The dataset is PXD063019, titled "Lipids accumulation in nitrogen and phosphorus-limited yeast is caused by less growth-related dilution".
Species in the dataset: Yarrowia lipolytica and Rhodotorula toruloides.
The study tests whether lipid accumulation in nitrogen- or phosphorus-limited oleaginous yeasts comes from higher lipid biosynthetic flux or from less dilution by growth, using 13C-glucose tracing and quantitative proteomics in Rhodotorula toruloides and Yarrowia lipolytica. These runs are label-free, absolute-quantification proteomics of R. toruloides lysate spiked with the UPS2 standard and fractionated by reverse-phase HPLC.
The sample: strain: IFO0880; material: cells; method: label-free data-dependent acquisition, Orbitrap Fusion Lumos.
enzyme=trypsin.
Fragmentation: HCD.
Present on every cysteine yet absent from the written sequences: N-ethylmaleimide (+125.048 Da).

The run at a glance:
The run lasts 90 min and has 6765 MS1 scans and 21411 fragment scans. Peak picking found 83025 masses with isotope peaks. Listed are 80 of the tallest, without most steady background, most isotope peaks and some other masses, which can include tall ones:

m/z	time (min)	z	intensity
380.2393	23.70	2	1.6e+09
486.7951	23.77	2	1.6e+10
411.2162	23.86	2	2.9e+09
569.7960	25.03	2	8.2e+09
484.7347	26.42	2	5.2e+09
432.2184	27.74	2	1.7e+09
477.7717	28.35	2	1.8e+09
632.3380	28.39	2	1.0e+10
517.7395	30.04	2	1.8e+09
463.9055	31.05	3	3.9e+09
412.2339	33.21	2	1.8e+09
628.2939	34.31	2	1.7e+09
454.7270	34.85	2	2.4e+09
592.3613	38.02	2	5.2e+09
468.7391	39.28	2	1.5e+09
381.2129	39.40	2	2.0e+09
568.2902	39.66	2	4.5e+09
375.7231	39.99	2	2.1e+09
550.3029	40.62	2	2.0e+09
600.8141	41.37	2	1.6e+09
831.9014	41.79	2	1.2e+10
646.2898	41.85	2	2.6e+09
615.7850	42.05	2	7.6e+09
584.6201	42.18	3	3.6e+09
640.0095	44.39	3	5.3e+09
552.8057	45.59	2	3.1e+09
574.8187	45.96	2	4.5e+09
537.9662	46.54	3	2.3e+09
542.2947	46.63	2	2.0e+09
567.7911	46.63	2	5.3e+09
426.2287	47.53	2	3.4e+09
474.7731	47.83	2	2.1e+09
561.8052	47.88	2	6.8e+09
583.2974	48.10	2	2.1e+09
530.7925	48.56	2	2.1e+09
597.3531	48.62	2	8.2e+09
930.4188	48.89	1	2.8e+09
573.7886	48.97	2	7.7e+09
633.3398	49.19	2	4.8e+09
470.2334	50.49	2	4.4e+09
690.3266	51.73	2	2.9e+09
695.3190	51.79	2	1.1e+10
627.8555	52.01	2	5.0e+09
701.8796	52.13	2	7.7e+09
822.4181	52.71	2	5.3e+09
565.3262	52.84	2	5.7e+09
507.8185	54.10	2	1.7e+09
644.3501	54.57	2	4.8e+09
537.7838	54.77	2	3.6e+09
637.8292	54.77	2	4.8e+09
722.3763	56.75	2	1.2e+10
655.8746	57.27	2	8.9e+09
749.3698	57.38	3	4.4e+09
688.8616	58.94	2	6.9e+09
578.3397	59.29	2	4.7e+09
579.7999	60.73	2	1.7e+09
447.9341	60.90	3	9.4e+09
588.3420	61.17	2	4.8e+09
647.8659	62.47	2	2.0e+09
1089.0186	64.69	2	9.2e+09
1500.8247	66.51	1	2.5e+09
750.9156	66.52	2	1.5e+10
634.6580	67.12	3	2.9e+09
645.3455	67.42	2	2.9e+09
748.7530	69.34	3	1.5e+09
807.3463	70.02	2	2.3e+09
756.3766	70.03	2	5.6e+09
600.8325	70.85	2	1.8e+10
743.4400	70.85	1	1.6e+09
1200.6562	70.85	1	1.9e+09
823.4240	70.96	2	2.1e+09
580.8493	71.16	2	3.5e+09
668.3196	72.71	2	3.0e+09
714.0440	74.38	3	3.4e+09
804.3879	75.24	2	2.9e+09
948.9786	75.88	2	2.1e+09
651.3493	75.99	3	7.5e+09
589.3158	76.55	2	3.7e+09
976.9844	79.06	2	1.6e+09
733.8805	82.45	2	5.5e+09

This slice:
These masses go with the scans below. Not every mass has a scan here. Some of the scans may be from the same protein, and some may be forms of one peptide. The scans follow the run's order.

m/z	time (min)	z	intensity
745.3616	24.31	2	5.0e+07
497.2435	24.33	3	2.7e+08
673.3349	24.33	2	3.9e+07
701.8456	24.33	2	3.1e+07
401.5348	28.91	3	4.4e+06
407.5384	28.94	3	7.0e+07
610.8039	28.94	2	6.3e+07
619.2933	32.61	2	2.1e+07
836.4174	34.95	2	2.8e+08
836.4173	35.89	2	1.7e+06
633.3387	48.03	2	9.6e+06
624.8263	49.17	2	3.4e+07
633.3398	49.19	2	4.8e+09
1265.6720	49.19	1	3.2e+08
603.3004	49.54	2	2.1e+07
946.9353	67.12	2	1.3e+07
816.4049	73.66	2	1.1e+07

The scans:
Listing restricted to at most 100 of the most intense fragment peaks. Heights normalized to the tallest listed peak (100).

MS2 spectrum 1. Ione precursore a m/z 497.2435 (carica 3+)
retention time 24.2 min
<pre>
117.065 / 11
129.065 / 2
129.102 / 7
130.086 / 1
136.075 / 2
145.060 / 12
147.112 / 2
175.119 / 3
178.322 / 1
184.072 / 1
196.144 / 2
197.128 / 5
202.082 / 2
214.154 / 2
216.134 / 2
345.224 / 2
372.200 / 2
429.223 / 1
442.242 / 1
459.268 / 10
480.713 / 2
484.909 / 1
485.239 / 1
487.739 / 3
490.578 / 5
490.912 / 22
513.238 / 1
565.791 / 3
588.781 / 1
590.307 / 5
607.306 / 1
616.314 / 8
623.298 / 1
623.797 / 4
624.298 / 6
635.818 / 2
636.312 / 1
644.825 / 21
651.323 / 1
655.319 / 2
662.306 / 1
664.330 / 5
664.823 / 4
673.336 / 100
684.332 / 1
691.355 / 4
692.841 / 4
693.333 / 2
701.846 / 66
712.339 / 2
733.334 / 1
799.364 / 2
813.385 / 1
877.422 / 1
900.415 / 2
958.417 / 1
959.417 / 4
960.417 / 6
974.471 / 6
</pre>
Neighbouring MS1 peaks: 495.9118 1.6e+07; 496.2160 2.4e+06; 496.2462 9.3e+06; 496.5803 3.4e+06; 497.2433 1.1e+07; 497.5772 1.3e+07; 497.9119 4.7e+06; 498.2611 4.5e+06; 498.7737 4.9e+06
Best candidate: SGGGTRPGETMNGLR, confident
From: Eukaryotic translation initiation factor 3 subunit G (TIF35, A0A061ADG0)
Peaks accounted for: 117.065 [a2] | 145.060 [b2] | 175.119 [y1] | 184.072 [b3-H2O] | 202.082 [b3] | 345.224 [y3] | 372.200 [internal GGTR] | 442.242 [y4-NH3] | 459.268 [y4] | 487.739 [y9^2] | 565.791 [y10^2] | 590.307 [y5] | 607.306 [y11-H2O^2] | 616.314 [y11^2] | 635.818 [y12-H2O^2] | 636.312 [y12-NH3^2] | 644.825 [y12^2] | 664.330 [y13-H2O^2] | 664.823 [y13-NH3^2] | 673.336 [y13^2] | 691.355 [y6] | 692.841 [y14-H2O^2] | 693.333 [y14-NH3^2] | 701.846 [y14^2] | 799.364 [b9] | 877.422 [y8] | 900.415 [b10] | 974.471 [y9]

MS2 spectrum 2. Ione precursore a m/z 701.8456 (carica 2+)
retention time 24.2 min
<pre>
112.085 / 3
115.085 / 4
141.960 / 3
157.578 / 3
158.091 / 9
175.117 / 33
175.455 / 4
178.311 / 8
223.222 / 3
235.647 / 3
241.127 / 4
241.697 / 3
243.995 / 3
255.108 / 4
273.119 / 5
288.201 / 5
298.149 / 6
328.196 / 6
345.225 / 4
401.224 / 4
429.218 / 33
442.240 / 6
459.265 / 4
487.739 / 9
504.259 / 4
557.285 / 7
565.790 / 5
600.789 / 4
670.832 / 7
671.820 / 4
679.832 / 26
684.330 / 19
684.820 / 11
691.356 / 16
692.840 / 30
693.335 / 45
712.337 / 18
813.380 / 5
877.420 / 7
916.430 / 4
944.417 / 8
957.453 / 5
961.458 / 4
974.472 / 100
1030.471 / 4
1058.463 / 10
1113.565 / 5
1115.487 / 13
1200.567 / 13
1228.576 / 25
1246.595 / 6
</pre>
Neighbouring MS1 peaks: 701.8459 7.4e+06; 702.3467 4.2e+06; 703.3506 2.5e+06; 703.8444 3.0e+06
Compared with scan 1, the neutral mass is about 87.03 Da lighter. The two peak together, so the shorter may have broken off the longer in the ion source. Shared peaks include scan 1's y1, y3, y4, y6, y8, y9, y9^2 and y10^2. Moved by the same mass: that scan's b9 to 712.337 (b8 here), b10 to 813.380 (b9 here).
Best candidate: GGGTRPGETMNGLR, confident
From: Eukaryotic translation initiation factor 3 subunit G (TIF35, A0A061ADG0)
Peaks accounted for: 158.091 [y1-NH3] | 175.117 [y1] | 255.108 [b4-H2O] | 273.119 [b4] | 288.201 [y2] | 328.196 [y3-NH3] | 345.225 [y3] | 401.224 [a5] | 429.218 [b5] | 442.240 [y4-NH3] | 459.265 [y4] | 487.739 [y9^2] | 557.285 [y10-NH3^2] | 565.790 [y10^2] | 691.356 [y6] | 692.840 [parent-H2O^2] | 693.335 [parent-NH3^2] | 712.337 [b8] | 813.380 [b9] | 877.420 [y8] | 916.430 [a10] | 944.417 [b10] | 957.453 [y9-NH3] | 974.472 [y9] | 1030.471 [a11] | 1058.463 [b11] | 1115.487 [b12] | 1228.576 [b13]

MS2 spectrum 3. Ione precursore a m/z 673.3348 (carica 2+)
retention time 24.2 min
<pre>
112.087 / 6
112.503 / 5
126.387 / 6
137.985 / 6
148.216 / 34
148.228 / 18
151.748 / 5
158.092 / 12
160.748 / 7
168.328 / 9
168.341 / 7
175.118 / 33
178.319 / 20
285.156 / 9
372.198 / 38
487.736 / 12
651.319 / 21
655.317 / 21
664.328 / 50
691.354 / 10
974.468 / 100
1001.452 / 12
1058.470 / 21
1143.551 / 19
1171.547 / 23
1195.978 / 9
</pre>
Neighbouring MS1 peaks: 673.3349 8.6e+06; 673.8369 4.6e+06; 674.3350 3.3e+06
Relative to scan 2, this peptide measures about 57.02 Da lighter. The two peak together, so the shorter may have broken off the longer in the ion source. Shared peaks include scan 2's y1, y6, y9 and y9^2. Shifted by that mass: that scan's b5 to 372.198 (b4 here), b8 to 655.317 (b7 here), b11 to 1001.452 (b10 here), b12 to 1058.470 (b11 here), b13 to 1171.547 (b12 here).
Best candidate: GGTRPGETMNGLR, probable
From: Eukaryotic translation initiation factor 3 subunit G (TIF35, A0A061ADG0)
Peaks accounted for: 112.087 [R-NH3 immonium] | 158.092 [y1-NH3] | 175.118 [y1] | 285.156 [internal NGL] | 372.198 [b4] | 487.736 [y9^2] | 655.317 [b7] | 664.328 [parent-H2O^2] | 691.354 [y6] | 974.468 [y9] | 1001.452 [b10] | 1058.470 [b11] | 1143.551 [a12] | 1171.547 [b12]

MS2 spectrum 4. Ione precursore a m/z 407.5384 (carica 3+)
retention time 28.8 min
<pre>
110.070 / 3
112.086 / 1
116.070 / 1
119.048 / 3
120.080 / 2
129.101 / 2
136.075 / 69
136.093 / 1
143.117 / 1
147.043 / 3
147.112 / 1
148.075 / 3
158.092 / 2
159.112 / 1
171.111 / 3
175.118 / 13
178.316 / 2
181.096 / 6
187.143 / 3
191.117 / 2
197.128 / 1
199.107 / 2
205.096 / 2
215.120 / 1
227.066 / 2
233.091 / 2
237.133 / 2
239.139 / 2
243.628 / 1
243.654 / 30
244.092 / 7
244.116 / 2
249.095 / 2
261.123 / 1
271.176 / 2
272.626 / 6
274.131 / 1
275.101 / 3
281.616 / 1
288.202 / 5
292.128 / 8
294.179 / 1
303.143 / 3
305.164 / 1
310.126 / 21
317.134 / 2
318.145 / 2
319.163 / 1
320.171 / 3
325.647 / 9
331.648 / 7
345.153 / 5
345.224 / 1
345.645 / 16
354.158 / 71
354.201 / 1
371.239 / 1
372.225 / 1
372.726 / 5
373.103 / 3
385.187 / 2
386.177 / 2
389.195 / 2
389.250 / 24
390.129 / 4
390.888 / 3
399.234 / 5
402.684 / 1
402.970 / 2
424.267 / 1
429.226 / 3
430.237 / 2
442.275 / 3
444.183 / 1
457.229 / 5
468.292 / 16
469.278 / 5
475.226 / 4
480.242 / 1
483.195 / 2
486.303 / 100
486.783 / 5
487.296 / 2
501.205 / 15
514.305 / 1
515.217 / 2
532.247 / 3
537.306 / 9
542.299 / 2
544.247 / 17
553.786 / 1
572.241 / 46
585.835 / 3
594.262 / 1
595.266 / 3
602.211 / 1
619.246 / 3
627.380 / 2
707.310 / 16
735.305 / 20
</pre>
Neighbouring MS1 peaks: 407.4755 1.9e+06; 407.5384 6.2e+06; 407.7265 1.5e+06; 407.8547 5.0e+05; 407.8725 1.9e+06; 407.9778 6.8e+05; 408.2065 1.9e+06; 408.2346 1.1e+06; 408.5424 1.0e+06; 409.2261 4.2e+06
Best candidate: GGDRDAYPTLR, confident
From: Eukaryotic translation initiation factor 3 subunit G (TIF35, A0A061ADG0)
Peaks accounted for: 112.086 [R-NH3 immonium] | 136.075 [Y immonium] | 136.093 [y2-NH3^2] | 158.092 [y1-NH3] | 171.111 [internal PT-CO] | 175.118 [y1] | 181.096 [internal PT-H2O] | 199.107 [internal PT] | 243.654 [y4^2] | 261.123 [internal YP] | 271.176 [y2-NH3] | 288.202 [y2] | 371.239 [y3-H2O] | 372.225 [y3-NH3] | 386.177 [b4] | 389.250 [y3] | 444.183 [internal GDRD] | 468.292 [y4-H2O] | 469.278 [y4-NH3] | 483.195 [b5-H2O] | 486.303 [y4] | 501.205 [b5] | 544.247 [a6] | 553.786 [y9^2] | 572.241 [b6] | 707.310 [a7] | 735.305 [b7]

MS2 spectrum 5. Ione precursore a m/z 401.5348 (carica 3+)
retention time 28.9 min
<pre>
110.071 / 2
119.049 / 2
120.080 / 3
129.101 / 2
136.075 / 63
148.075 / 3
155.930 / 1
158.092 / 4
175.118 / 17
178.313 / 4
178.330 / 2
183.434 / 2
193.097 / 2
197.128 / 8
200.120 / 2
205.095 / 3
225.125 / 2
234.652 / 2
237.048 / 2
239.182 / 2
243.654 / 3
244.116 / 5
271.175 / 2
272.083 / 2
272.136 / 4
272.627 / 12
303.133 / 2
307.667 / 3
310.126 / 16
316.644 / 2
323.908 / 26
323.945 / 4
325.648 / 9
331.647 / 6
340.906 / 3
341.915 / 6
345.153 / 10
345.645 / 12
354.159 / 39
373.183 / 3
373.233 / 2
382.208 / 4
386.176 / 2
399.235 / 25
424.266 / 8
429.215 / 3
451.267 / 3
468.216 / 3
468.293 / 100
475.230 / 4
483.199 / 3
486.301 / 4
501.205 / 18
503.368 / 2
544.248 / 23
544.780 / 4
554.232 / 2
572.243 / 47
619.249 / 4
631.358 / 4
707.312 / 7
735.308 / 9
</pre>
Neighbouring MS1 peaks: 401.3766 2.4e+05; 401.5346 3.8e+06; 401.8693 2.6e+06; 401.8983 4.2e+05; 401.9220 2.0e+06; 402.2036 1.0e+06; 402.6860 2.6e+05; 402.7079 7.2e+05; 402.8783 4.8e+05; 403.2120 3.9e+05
Compared with scan 4, the neutral mass is about 18.01 Da lighter. Shared peaks include that scan's b4, b5, b6, b7 and y1. Shifted by that mass, divided by the ion's charge: that scan's y4 to 468.293, y4^2 to 234.652, y9^2 to 544.780.
Best candidate: GGDRDAYPT(-h2o)LR, probable
From: Eukaryotic translation initiation factor 3 subunit G (TIF35, A0A061ADG0)
Peaks accounted for: 136.075 [Y immonium] | 158.092 [y1-NH3] | 175.118 [y1] | 197.128 [internal T(-h2o)L] | 234.652 [y4^2] | 271.175 [y2-NH3] | 272.136 [internal DR] | 307.667 [y5-NH3^2] | 386.176 [b4] | 451.267 [y4-NH3] | 468.293 [y4] | 483.199 [b5-H2O] | 501.205 [b5] | 544.248 [a6] | 544.780 [y9^2] | 554.232 [b6-H2O] | 572.243 [b6] | 631.358 [y5] | 707.312 [a7] | 735.308 [b7]

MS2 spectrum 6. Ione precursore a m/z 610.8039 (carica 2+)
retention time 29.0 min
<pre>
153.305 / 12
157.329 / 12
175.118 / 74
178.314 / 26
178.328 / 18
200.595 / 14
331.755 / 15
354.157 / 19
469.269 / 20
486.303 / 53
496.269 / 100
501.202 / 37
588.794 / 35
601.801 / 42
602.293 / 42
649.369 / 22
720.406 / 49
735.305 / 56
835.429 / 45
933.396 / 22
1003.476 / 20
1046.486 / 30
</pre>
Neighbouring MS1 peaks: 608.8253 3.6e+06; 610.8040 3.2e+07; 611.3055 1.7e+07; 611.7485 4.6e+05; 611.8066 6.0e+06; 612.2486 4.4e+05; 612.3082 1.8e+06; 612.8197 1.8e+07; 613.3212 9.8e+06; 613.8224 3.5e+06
The same neutral mass as scan 4, in a different charge state and at about the same time. The peaks in common include that scan's b5, b7, y1 and y4.
Best candidate: GGDRDAYPTLR, confident
From: Eukaryotic translation initiation factor 3 subunit G (TIF35, A0A061ADG0)
Peaks accounted for: 175.118 [y1] | 469.269 [y4-NH3] | 486.303 [y4] | 496.269 [y8^2] | 501.202 [b5] | 601.801 [parent-H2O^2] | 602.293 [parent-NH3^2] | 649.369 [y5] | 720.406 [y6] | 735.305 [b7] | 835.429 [y7] | 933.396 [b9] | 1046.486 [b10]

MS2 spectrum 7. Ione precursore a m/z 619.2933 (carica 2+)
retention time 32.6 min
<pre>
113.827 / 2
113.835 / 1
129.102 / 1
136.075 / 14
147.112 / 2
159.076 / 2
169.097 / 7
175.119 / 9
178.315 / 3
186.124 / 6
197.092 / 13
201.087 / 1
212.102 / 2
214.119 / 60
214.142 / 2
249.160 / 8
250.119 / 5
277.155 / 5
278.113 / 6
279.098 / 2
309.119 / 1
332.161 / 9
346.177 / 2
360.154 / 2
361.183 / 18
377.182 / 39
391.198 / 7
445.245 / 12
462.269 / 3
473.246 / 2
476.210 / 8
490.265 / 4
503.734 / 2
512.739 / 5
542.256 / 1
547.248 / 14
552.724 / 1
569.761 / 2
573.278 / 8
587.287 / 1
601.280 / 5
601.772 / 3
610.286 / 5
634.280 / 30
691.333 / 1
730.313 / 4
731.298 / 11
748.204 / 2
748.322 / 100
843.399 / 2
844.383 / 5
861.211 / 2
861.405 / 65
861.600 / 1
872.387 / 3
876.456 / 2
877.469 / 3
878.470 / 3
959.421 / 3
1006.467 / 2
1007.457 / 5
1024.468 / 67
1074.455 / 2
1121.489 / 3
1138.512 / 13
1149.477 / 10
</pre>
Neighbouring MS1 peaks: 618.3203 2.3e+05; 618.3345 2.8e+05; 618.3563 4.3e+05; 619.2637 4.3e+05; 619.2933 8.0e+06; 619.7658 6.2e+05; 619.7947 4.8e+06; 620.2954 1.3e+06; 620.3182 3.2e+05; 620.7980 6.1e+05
Best candidate: VNYLNSADGER, confident
From: Polyadenylate-binding protein (AAT19DRAFT_14549, A0A2T0A8G4)
Peaks accounted for: 136.075 [Y immonium] | 159.076 [internal SA] | 175.119 [y1] | 186.124 [a2] | 197.092 [b2-NH3] | 214.119 [b2] | 249.160 [internal YL-CO] | 250.119 [internal NY-CO] | 277.155 [internal YL] | 278.113 [internal NY] | 360.154 [b3-NH3] | 361.183 [y3] | 377.182 [b3] | 391.198 [internal NYL] | 462.269 [a4] | 476.210 [y4] | 490.265 [b4] | 503.734 [y9-H2O^2] | 512.739 [y9^2] | 547.248 [y5] | 569.761 [y10^2] | 587.287 [b5-NH3] | 610.286 [parent-H2O^2] | 634.280 [y6] | 730.313 [y7-H2O] | 731.298 [y7-NH3] | 748.322 [y7] | 843.399 [y8-H2O] | 844.383 [y8-NH3] | 861.405 [y8] | 1006.467 [y9-H2O] | 1024.468 [y9] | 1121.489 [y10-NH3] | 1138.512 [y10]

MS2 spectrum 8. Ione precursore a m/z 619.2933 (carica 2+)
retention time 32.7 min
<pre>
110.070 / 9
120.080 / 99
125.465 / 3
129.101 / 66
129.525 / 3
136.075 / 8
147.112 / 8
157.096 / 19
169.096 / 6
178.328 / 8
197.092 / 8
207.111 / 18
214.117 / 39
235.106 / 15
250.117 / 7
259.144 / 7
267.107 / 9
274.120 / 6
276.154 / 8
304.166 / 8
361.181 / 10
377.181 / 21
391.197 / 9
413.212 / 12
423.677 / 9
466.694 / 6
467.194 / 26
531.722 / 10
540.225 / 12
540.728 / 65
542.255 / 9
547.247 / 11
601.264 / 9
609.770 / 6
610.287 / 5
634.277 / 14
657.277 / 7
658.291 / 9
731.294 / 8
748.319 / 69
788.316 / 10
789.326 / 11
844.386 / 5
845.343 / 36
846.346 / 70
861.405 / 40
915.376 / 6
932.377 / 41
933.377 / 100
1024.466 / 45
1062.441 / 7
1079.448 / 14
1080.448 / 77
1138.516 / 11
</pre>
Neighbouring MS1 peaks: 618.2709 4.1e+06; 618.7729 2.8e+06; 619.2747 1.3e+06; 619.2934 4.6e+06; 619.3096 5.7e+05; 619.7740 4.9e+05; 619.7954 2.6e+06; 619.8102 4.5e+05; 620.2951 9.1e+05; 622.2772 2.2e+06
The same precursor as scan 7 and at about the same time. Shared peaks include scan 7's b3, y3, y5, y6, y7, y8, y9 and y10.
Best candidate: VNYLNSADGER, confident
From: Polyadenylate-binding protein (AAT19DRAFT_14549, A0A2T0A8G4)
Peaks accounted for: 136.075 [Y immonium] | 197.092 [b2-NH3] | 214.117 [b2] | 304.166 [y2] | 361.181 [y3] | 377.181 [b3] | 391.197 [internal NYL] | 547.247 [y5] | 610.287 [parent-H2O^2] | 634.277 [y6] | 731.294 [y7-NH3] | 748.319 [y7] | 844.386 [y8-NH3] | 861.405 [y8] | 1024.466 [y9] | 1138.516 [y10]

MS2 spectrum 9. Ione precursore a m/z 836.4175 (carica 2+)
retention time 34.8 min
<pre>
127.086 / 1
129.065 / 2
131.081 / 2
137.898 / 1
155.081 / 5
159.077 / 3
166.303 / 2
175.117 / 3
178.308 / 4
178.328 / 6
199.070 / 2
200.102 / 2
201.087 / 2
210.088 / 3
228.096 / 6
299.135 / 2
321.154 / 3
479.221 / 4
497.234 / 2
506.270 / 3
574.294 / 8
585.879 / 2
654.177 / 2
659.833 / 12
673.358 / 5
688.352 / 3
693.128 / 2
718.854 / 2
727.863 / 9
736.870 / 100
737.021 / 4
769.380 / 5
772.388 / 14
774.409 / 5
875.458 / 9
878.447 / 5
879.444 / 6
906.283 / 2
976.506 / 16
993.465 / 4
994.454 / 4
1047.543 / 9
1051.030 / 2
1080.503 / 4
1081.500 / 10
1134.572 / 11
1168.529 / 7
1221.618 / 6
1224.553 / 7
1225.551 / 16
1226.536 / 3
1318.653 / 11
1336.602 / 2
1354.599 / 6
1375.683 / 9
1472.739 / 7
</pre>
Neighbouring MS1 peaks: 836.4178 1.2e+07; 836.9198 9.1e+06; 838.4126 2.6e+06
Best candidate: GAAPGPSSATTTVGENVR, confident
From: Eukaryotic translation initiation factor 3 subunit G (TIF35, A0A061ADG0)
Peaks accounted for: 127.086 [internal PG-CO] | 129.065 [b2] | 131.081 [internal SA-CO] | 155.081 [internal PG] | 159.077 [internal SA] | 175.117 [y1] | 200.102 [b3] | 497.234 [internal PGPSSA] | 574.294 [y5] | 659.833 [y13^2] | 673.358 [y6] | 688.352 [y14^2] | 727.863 [y15-H2O^2] | 736.870 [y15^2] | 772.388 [y16^2] | 774.409 [y7] | 875.458 [y8] | 976.506 [y9] | 1047.543 [y10] | 1134.572 [y11] | 1221.618 [y12] | 1318.653 [y13] | 1375.683 [y14] | 1472.739 [y15]

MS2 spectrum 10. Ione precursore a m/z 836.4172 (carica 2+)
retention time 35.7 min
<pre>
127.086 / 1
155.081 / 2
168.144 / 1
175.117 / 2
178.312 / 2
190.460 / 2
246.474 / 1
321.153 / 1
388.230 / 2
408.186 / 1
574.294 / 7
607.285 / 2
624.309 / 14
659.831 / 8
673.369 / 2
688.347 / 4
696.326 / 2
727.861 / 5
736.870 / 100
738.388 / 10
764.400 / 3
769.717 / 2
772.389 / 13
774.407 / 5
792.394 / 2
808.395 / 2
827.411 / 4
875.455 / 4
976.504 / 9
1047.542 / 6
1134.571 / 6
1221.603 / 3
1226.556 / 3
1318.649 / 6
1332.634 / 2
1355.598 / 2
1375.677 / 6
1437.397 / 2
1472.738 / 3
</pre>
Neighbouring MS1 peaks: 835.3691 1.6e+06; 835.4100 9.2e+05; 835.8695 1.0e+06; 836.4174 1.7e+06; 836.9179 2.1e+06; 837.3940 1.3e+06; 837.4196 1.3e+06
Same precursor as scan 9. Shared peaks include that scan's y12, y13, y13^2, y14, y14^2, y15, y15^2 and y16^2.
Best candidate: GAAPGPSSATTTVGENVR, confident
From: Eukaryotic translation initiation factor 3 subunit G (TIF35, A0A061ADG0)
Peaks accounted for: 127.086 [internal PG-CO] | 155.081 [internal PG] | 175.117 [y1] | 388.230 [y3] | 574.294 [y5] | 607.285 [b8-H2O] | 659.831 [y13^2] | 673.369 [y6] | 688.347 [y14^2] | 696.326 [b9] | 727.861 [y15-H2O^2] | 736.870 [y15^2] | 772.389 [y16^2] | 774.407 [y7] | 827.411 [parent-H2O^2] | 875.455 [y8] | 976.504 [y9] | 1047.542 [y10] | 1134.571 [y11] | 1221.603 [y12] | 1318.649 [y13] | 1375.677 [y14] | 1472.738 [y15]

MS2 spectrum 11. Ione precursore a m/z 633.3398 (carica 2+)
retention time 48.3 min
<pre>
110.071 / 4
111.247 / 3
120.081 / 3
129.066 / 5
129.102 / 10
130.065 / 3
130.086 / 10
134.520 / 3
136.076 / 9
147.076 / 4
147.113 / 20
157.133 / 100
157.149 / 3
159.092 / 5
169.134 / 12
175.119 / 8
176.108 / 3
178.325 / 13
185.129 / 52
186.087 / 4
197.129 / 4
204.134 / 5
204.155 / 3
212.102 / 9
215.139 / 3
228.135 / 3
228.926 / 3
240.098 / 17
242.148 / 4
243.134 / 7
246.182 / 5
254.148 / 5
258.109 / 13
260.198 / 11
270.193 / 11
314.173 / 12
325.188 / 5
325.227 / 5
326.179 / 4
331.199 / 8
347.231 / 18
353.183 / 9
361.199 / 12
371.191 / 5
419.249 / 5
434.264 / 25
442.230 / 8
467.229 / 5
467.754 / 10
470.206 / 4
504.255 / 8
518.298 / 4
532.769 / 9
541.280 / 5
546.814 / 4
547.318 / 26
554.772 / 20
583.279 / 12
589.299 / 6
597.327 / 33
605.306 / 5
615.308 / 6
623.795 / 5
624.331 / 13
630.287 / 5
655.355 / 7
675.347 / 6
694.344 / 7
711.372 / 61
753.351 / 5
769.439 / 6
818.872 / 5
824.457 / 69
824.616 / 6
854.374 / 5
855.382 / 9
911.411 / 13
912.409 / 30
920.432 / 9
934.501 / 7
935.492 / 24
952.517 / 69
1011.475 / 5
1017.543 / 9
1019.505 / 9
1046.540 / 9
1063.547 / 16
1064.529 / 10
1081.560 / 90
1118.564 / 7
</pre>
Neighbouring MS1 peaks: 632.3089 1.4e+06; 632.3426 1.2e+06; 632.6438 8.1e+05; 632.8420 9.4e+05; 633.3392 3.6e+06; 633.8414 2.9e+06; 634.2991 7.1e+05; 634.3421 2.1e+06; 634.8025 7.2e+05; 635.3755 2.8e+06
Best candidate: ALEQLNYSSIK, confident
From: Polyadenylate-binding protein (AAT19DRAFT_14549, A0A2T0A8G4)
Peaks accounted for: 129.102 [y1-H2O] | 130.086 [y1-NH3] | 136.076 [Y immonium] | 147.113 [y1] | 157.133 [a2] | 185.129 [b2] | 215.139 [internal LE-CO] | 228.135 [internal LN] | 240.098 [internal EQ-H2O] | 243.134 [internal LE] | 258.109 [internal EQ] | 260.198 [y2] | 314.173 [b3] | 347.231 [y3] | 434.264 [y4] | 442.230 [b4] | 467.754 [y8-H2O^2] | 532.769 [y9-NH3^2] | 541.280 [y9^2] | 597.327 [y5] | 624.331 [parent-H2O^2] | 694.344 [y6-NH3] | 711.372 [y6] | 824.457 [y7] | 934.501 [y8-H2O] | 935.492 [y8-NH3] | 952.517 [y8] | 1063.547 [y9-H2O] | 1064.529 [y9-NH3] | 1081.560 [y9]

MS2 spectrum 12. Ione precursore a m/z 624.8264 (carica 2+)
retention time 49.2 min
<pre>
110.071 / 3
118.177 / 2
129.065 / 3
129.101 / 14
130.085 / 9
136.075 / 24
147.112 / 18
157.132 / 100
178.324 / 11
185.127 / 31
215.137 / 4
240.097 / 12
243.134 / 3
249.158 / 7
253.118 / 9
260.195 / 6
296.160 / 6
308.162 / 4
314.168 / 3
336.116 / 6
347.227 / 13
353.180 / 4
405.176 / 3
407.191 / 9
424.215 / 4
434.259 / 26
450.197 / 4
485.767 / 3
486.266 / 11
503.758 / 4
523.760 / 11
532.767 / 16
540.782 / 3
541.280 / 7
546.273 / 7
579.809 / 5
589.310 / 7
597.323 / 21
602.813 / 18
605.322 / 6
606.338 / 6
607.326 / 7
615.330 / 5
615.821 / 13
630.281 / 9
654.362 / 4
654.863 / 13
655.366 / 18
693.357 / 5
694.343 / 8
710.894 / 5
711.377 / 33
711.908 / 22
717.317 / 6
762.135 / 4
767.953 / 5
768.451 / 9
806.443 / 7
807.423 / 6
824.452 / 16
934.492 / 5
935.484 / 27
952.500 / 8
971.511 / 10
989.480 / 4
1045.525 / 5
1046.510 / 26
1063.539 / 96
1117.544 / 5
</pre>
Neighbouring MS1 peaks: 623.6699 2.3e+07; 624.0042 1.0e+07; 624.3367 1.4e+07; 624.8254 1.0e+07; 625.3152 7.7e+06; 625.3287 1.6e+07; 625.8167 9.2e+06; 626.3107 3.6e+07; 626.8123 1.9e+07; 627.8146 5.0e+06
Against scan 11, the neutral mass is about 17.03 Da lighter. Recurring here: that scan's b3, y1, y2, y3, y4, y5, y6 and y7. Shifted by that mass, divided by the ion's charge: that scan's y8 to 935.484, y9^2 to 532.767.
Best candidate: ALEQ(-nh3)LNYSSIK, likely
From: Polyadenylate-binding protein (AAT19DRAFT_14549, A0A2T0A8G4), if the peptide is right
Peaks accounted for: 129.101 [y1-H2O] | 130.085 [y1-NH3] | 136.075 [Y immonium] | 147.112 [y1] | 157.132 [a2] | 185.127 [b2] | 215.137 [internal LE-CO] | 243.134 [internal LE] | 260.195 [y2] | 296.160 [b3-H2O] | 314.168 [b3] | 347.227 [y3] | 407.191 [b4-H2O] | 434.259 [y4] | 523.760 [y9-H2O^2] | 532.767 [y9^2] | 589.310 [y10^2] | 597.323 [y5] | 615.821 [parent-H2O^2] | 693.357 [y6-H2O] | 694.343 [y6-NH3] | 711.377 [y6] | 806.443 [y7-H2O] | 807.423 [y7-NH3] | 824.452 [y7] | 935.484 [y8] | 1046.510 [y9-H2O]

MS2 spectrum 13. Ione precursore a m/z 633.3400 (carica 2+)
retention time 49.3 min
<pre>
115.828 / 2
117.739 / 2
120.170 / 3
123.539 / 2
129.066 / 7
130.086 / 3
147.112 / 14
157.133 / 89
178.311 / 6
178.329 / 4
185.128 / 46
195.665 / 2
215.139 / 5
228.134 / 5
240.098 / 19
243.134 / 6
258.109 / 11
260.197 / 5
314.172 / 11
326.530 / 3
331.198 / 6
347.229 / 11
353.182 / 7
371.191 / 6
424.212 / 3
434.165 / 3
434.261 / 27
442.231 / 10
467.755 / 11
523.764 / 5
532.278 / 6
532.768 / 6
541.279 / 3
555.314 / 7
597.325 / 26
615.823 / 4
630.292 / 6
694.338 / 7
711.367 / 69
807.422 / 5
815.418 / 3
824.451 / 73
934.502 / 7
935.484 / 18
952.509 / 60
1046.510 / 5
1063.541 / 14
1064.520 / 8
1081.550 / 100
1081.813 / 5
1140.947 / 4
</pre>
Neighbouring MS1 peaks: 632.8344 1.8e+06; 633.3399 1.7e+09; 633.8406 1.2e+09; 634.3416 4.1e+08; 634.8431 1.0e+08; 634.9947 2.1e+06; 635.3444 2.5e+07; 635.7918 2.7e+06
The same precursor as scan 11. Shared peaks include scan 11's y3, y4, y5, y6, y7, y8, y9 and y9^2.
Best candidate: ALEQLNYSSIK, confident
From: Polyadenylate-binding protein (AAT19DRAFT_14549, A0A2T0A8G4)
Peaks accounted for: 130.086 [y1-NH3] | 147.112 [y1] | 157.133 [a2] | 185.128 [b2] | 215.139 [internal LE-CO] | 228.134 [internal LN] | 240.098 [internal EQ-H2O] | 243.134 [internal LE] | 258.109 [internal EQ] | 260.197 [y2] | 314.172 [b3] | 347.229 [y3] | 353.182 [internal LEQ-H2O] | 371.191 [internal LEQ] | 434.261 [y4] | 442.231 [b4] | 467.755 [y8-H2O^2] | 532.278 [y9-H2O^2] | 532.768 [y9-NH3^2] | 541.279 [y9^2] | 555.314 [b5] | 597.325 [y5] | 694.338 [y6-NH3] | 711.367 [y6] | 807.422 [y7-NH3] | 824.451 [y7] | 934.502 [y8-H2O] | 935.484 [y8-NH3] | 952.509 [y8] | 1063.541 [y9-H2O] | 1064.520 [y9-NH3] | 1081.550 [y9]

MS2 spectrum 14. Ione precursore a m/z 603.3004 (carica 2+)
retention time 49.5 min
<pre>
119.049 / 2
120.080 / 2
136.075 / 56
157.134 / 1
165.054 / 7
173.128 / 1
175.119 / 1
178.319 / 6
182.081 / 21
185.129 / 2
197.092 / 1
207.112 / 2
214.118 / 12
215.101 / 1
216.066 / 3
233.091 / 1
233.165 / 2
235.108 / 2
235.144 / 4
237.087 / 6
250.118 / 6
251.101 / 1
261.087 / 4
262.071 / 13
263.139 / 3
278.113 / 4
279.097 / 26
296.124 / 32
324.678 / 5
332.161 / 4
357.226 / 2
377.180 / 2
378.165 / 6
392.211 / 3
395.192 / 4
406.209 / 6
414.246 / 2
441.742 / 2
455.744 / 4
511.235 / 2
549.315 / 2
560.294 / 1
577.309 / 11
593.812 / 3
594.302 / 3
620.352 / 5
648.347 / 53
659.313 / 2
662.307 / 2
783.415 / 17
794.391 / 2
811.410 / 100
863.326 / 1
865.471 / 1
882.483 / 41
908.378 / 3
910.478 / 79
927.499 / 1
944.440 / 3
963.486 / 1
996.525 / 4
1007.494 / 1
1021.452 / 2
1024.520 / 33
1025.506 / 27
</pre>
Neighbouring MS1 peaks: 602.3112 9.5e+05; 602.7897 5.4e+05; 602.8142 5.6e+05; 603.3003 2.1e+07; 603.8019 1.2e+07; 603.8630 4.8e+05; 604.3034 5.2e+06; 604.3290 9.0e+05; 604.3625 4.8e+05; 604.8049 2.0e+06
Best candidate: RSLGYAYVNY, confident
From: Polyadenylate-binding protein (AAT19DRAFT_14549, A0A2T0A8G4)
Peaks accounted for: 136.075 [Y immonium] | 182.081 [y1] | 207.112 [internal YA-CO] | 214.118 [internal VN] | 235.108 [internal YA] | 235.144 [internal YV-CO] | 263.139 [internal YV] | 278.113 [y2-H2O] | 279.097 [y2-NH3] | 296.124 [y2] | 324.678 [b6^2] | 357.226 [b3] | 377.180 [y3-H2O] | 378.165 [y3-NH3] | 395.192 [y3] | 406.209 [b7^2] | 414.246 [b4] | 455.744 [b8^2] | 549.315 [a5] | 577.309 [b5] | 620.352 [a6] | 648.347 [b6] | 783.415 [a7] | 794.391 [b7-NH3] | 811.410 [b7] | 882.483 [a8] | 910.478 [b8] | 996.525 [a9] | 1007.494 [b9-NH3] | 1024.520 [b9]

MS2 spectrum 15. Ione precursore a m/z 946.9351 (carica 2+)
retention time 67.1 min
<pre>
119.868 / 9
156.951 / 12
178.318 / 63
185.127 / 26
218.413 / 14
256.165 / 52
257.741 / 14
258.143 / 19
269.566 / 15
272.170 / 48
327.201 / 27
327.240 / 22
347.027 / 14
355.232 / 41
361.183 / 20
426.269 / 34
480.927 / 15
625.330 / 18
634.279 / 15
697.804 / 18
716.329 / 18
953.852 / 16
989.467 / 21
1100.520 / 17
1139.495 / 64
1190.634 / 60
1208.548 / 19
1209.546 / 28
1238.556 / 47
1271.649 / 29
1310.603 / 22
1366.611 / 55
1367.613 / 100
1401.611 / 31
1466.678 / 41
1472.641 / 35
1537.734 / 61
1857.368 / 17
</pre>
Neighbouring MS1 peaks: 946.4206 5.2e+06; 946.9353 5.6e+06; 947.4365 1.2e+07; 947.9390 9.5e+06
Best candidate: SLGYAYVN(deam)YLNSADGER, possible; SLGYAYVNYLN(deam)SADGER, possible
Same sequence; the site is what is uncertain.
From: Polyadenylate-binding protein (AAT19DRAFT_14549, A0A2T0A8G4)
Peaks accounted for (first sequence): 258.143 [b3] | 361.183 [y3] | 634.279 [y6] | 1139.495 [y10] | 1238.556 [y11] | 1401.611 [y12] | 1472.641 [y13]

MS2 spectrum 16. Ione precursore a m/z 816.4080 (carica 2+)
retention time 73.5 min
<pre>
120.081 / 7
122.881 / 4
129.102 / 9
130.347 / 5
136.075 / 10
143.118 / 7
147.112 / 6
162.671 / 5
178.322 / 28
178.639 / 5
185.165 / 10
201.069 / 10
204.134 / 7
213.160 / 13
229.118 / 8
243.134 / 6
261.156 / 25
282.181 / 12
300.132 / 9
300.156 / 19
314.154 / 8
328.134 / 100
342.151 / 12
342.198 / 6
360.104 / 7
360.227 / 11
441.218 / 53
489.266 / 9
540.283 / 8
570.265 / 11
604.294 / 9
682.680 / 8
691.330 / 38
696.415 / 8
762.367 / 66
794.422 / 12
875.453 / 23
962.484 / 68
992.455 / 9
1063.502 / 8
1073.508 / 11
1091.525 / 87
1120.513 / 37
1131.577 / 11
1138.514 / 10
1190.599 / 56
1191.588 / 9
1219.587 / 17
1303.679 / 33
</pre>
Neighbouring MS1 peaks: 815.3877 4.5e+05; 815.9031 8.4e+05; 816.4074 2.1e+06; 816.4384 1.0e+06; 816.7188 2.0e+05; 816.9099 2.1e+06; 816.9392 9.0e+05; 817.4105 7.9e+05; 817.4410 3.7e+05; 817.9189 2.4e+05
Best candidate: IGELVGAACDQFVGK, probable
From: Protein kinase domain-containing protein (AAT19DRAFT_15922, A0A2T0A573)
Peaks accounted for: 120.081 [F immonium] | 129.102 [y1-H2O] | 143.118 [a2] | 147.112 [y1] | 204.134 [y2] | 300.156 [b3] | 992.455 [y8] | 1063.502 [y9] | 1120.513 [y10] | 1219.587 [y11]
Looks chimeric with: VCIVESIASDEVGGK (2+, m/z 815.90): 261.156 [y3] | 328.134 [b2] | 360.227 [y4] | 441.218 [b3] | 489.266 [y5] | 540.283 [b4] | 604.294 [y6] | 691.330 [y7] | 762.367 [y8] | 875.453 [y9] | 962.484 [y10] | 1091.525 [y11] | 1190.599 [y12] | 1303.679 [y13]

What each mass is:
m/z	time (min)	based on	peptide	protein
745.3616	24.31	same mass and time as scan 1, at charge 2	SGGGTRPGETMNGLR	TIF35
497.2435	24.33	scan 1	SGGGTRPGETMNGLR	TIF35
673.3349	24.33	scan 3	GGTRPGETMNGLR	TIF35
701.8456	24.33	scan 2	GGGTRPGETMNGLR	TIF35
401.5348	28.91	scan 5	GGDRDAYPT(-h2o)LR	TIF35
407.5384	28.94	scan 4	GGDRDAYPTLR	TIF35
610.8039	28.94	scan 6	GGDRDAYPTLR	TIF35
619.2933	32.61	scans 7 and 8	VNYLNSADGER	Polyadenylate-binding protein (A0A2T0A8G4)
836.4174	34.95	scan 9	GAAPGPSSATTTVGENVR	TIF35
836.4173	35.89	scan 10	GAAPGPSSATTTVGENVR	TIF35
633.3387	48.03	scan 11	ALEQLNYSSIK	Polyadenylate-binding protein (A0A2T0A8G4)
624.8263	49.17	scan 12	ALEQ(-nh3)LNYSSIK (uncertain)	Polyadenylate-binding protein (A0A2T0A8G4), if the peptide is right
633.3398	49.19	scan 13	ALEQLNYSSIK	Polyadenylate-binding protein (A0A2T0A8G4)
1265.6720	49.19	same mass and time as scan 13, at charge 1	ALEQLNYSSIK	Polyadenylate-binding protein (A0A2T0A8G4)
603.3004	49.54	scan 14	RSLGYAYVNY	Polyadenylate-binding protein (A0A2T0A8G4)
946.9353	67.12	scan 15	SLGYAYVN(deam)YLNSADGER (site uncertain)	Polyadenylate-binding protein (A0A2T0A8G4)
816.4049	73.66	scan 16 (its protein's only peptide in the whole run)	IGELVGAACDQFVGK	Protein kinase domain-containing protein (A0A2T0A573) (rests on one peptide)

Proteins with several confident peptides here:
- Scans 1, 2, 3, 4, 5, 6, 9 and 10: 5 peptides of Eukaryotic translation initiation factor 3 subunit G (TIF35, A0A061ADG0). These scans cover residues 76-93 and 182-207 of its 296 residues.
- Scans 7, 8, 11, 13, 14 and 15: 4 peptides of Polyadenylate-binding protein (AAT19DRAFT_14549, A0A2T0A8G4). These scans cover residues 112-140 of its 715 residues. Scan 12 may belong here too.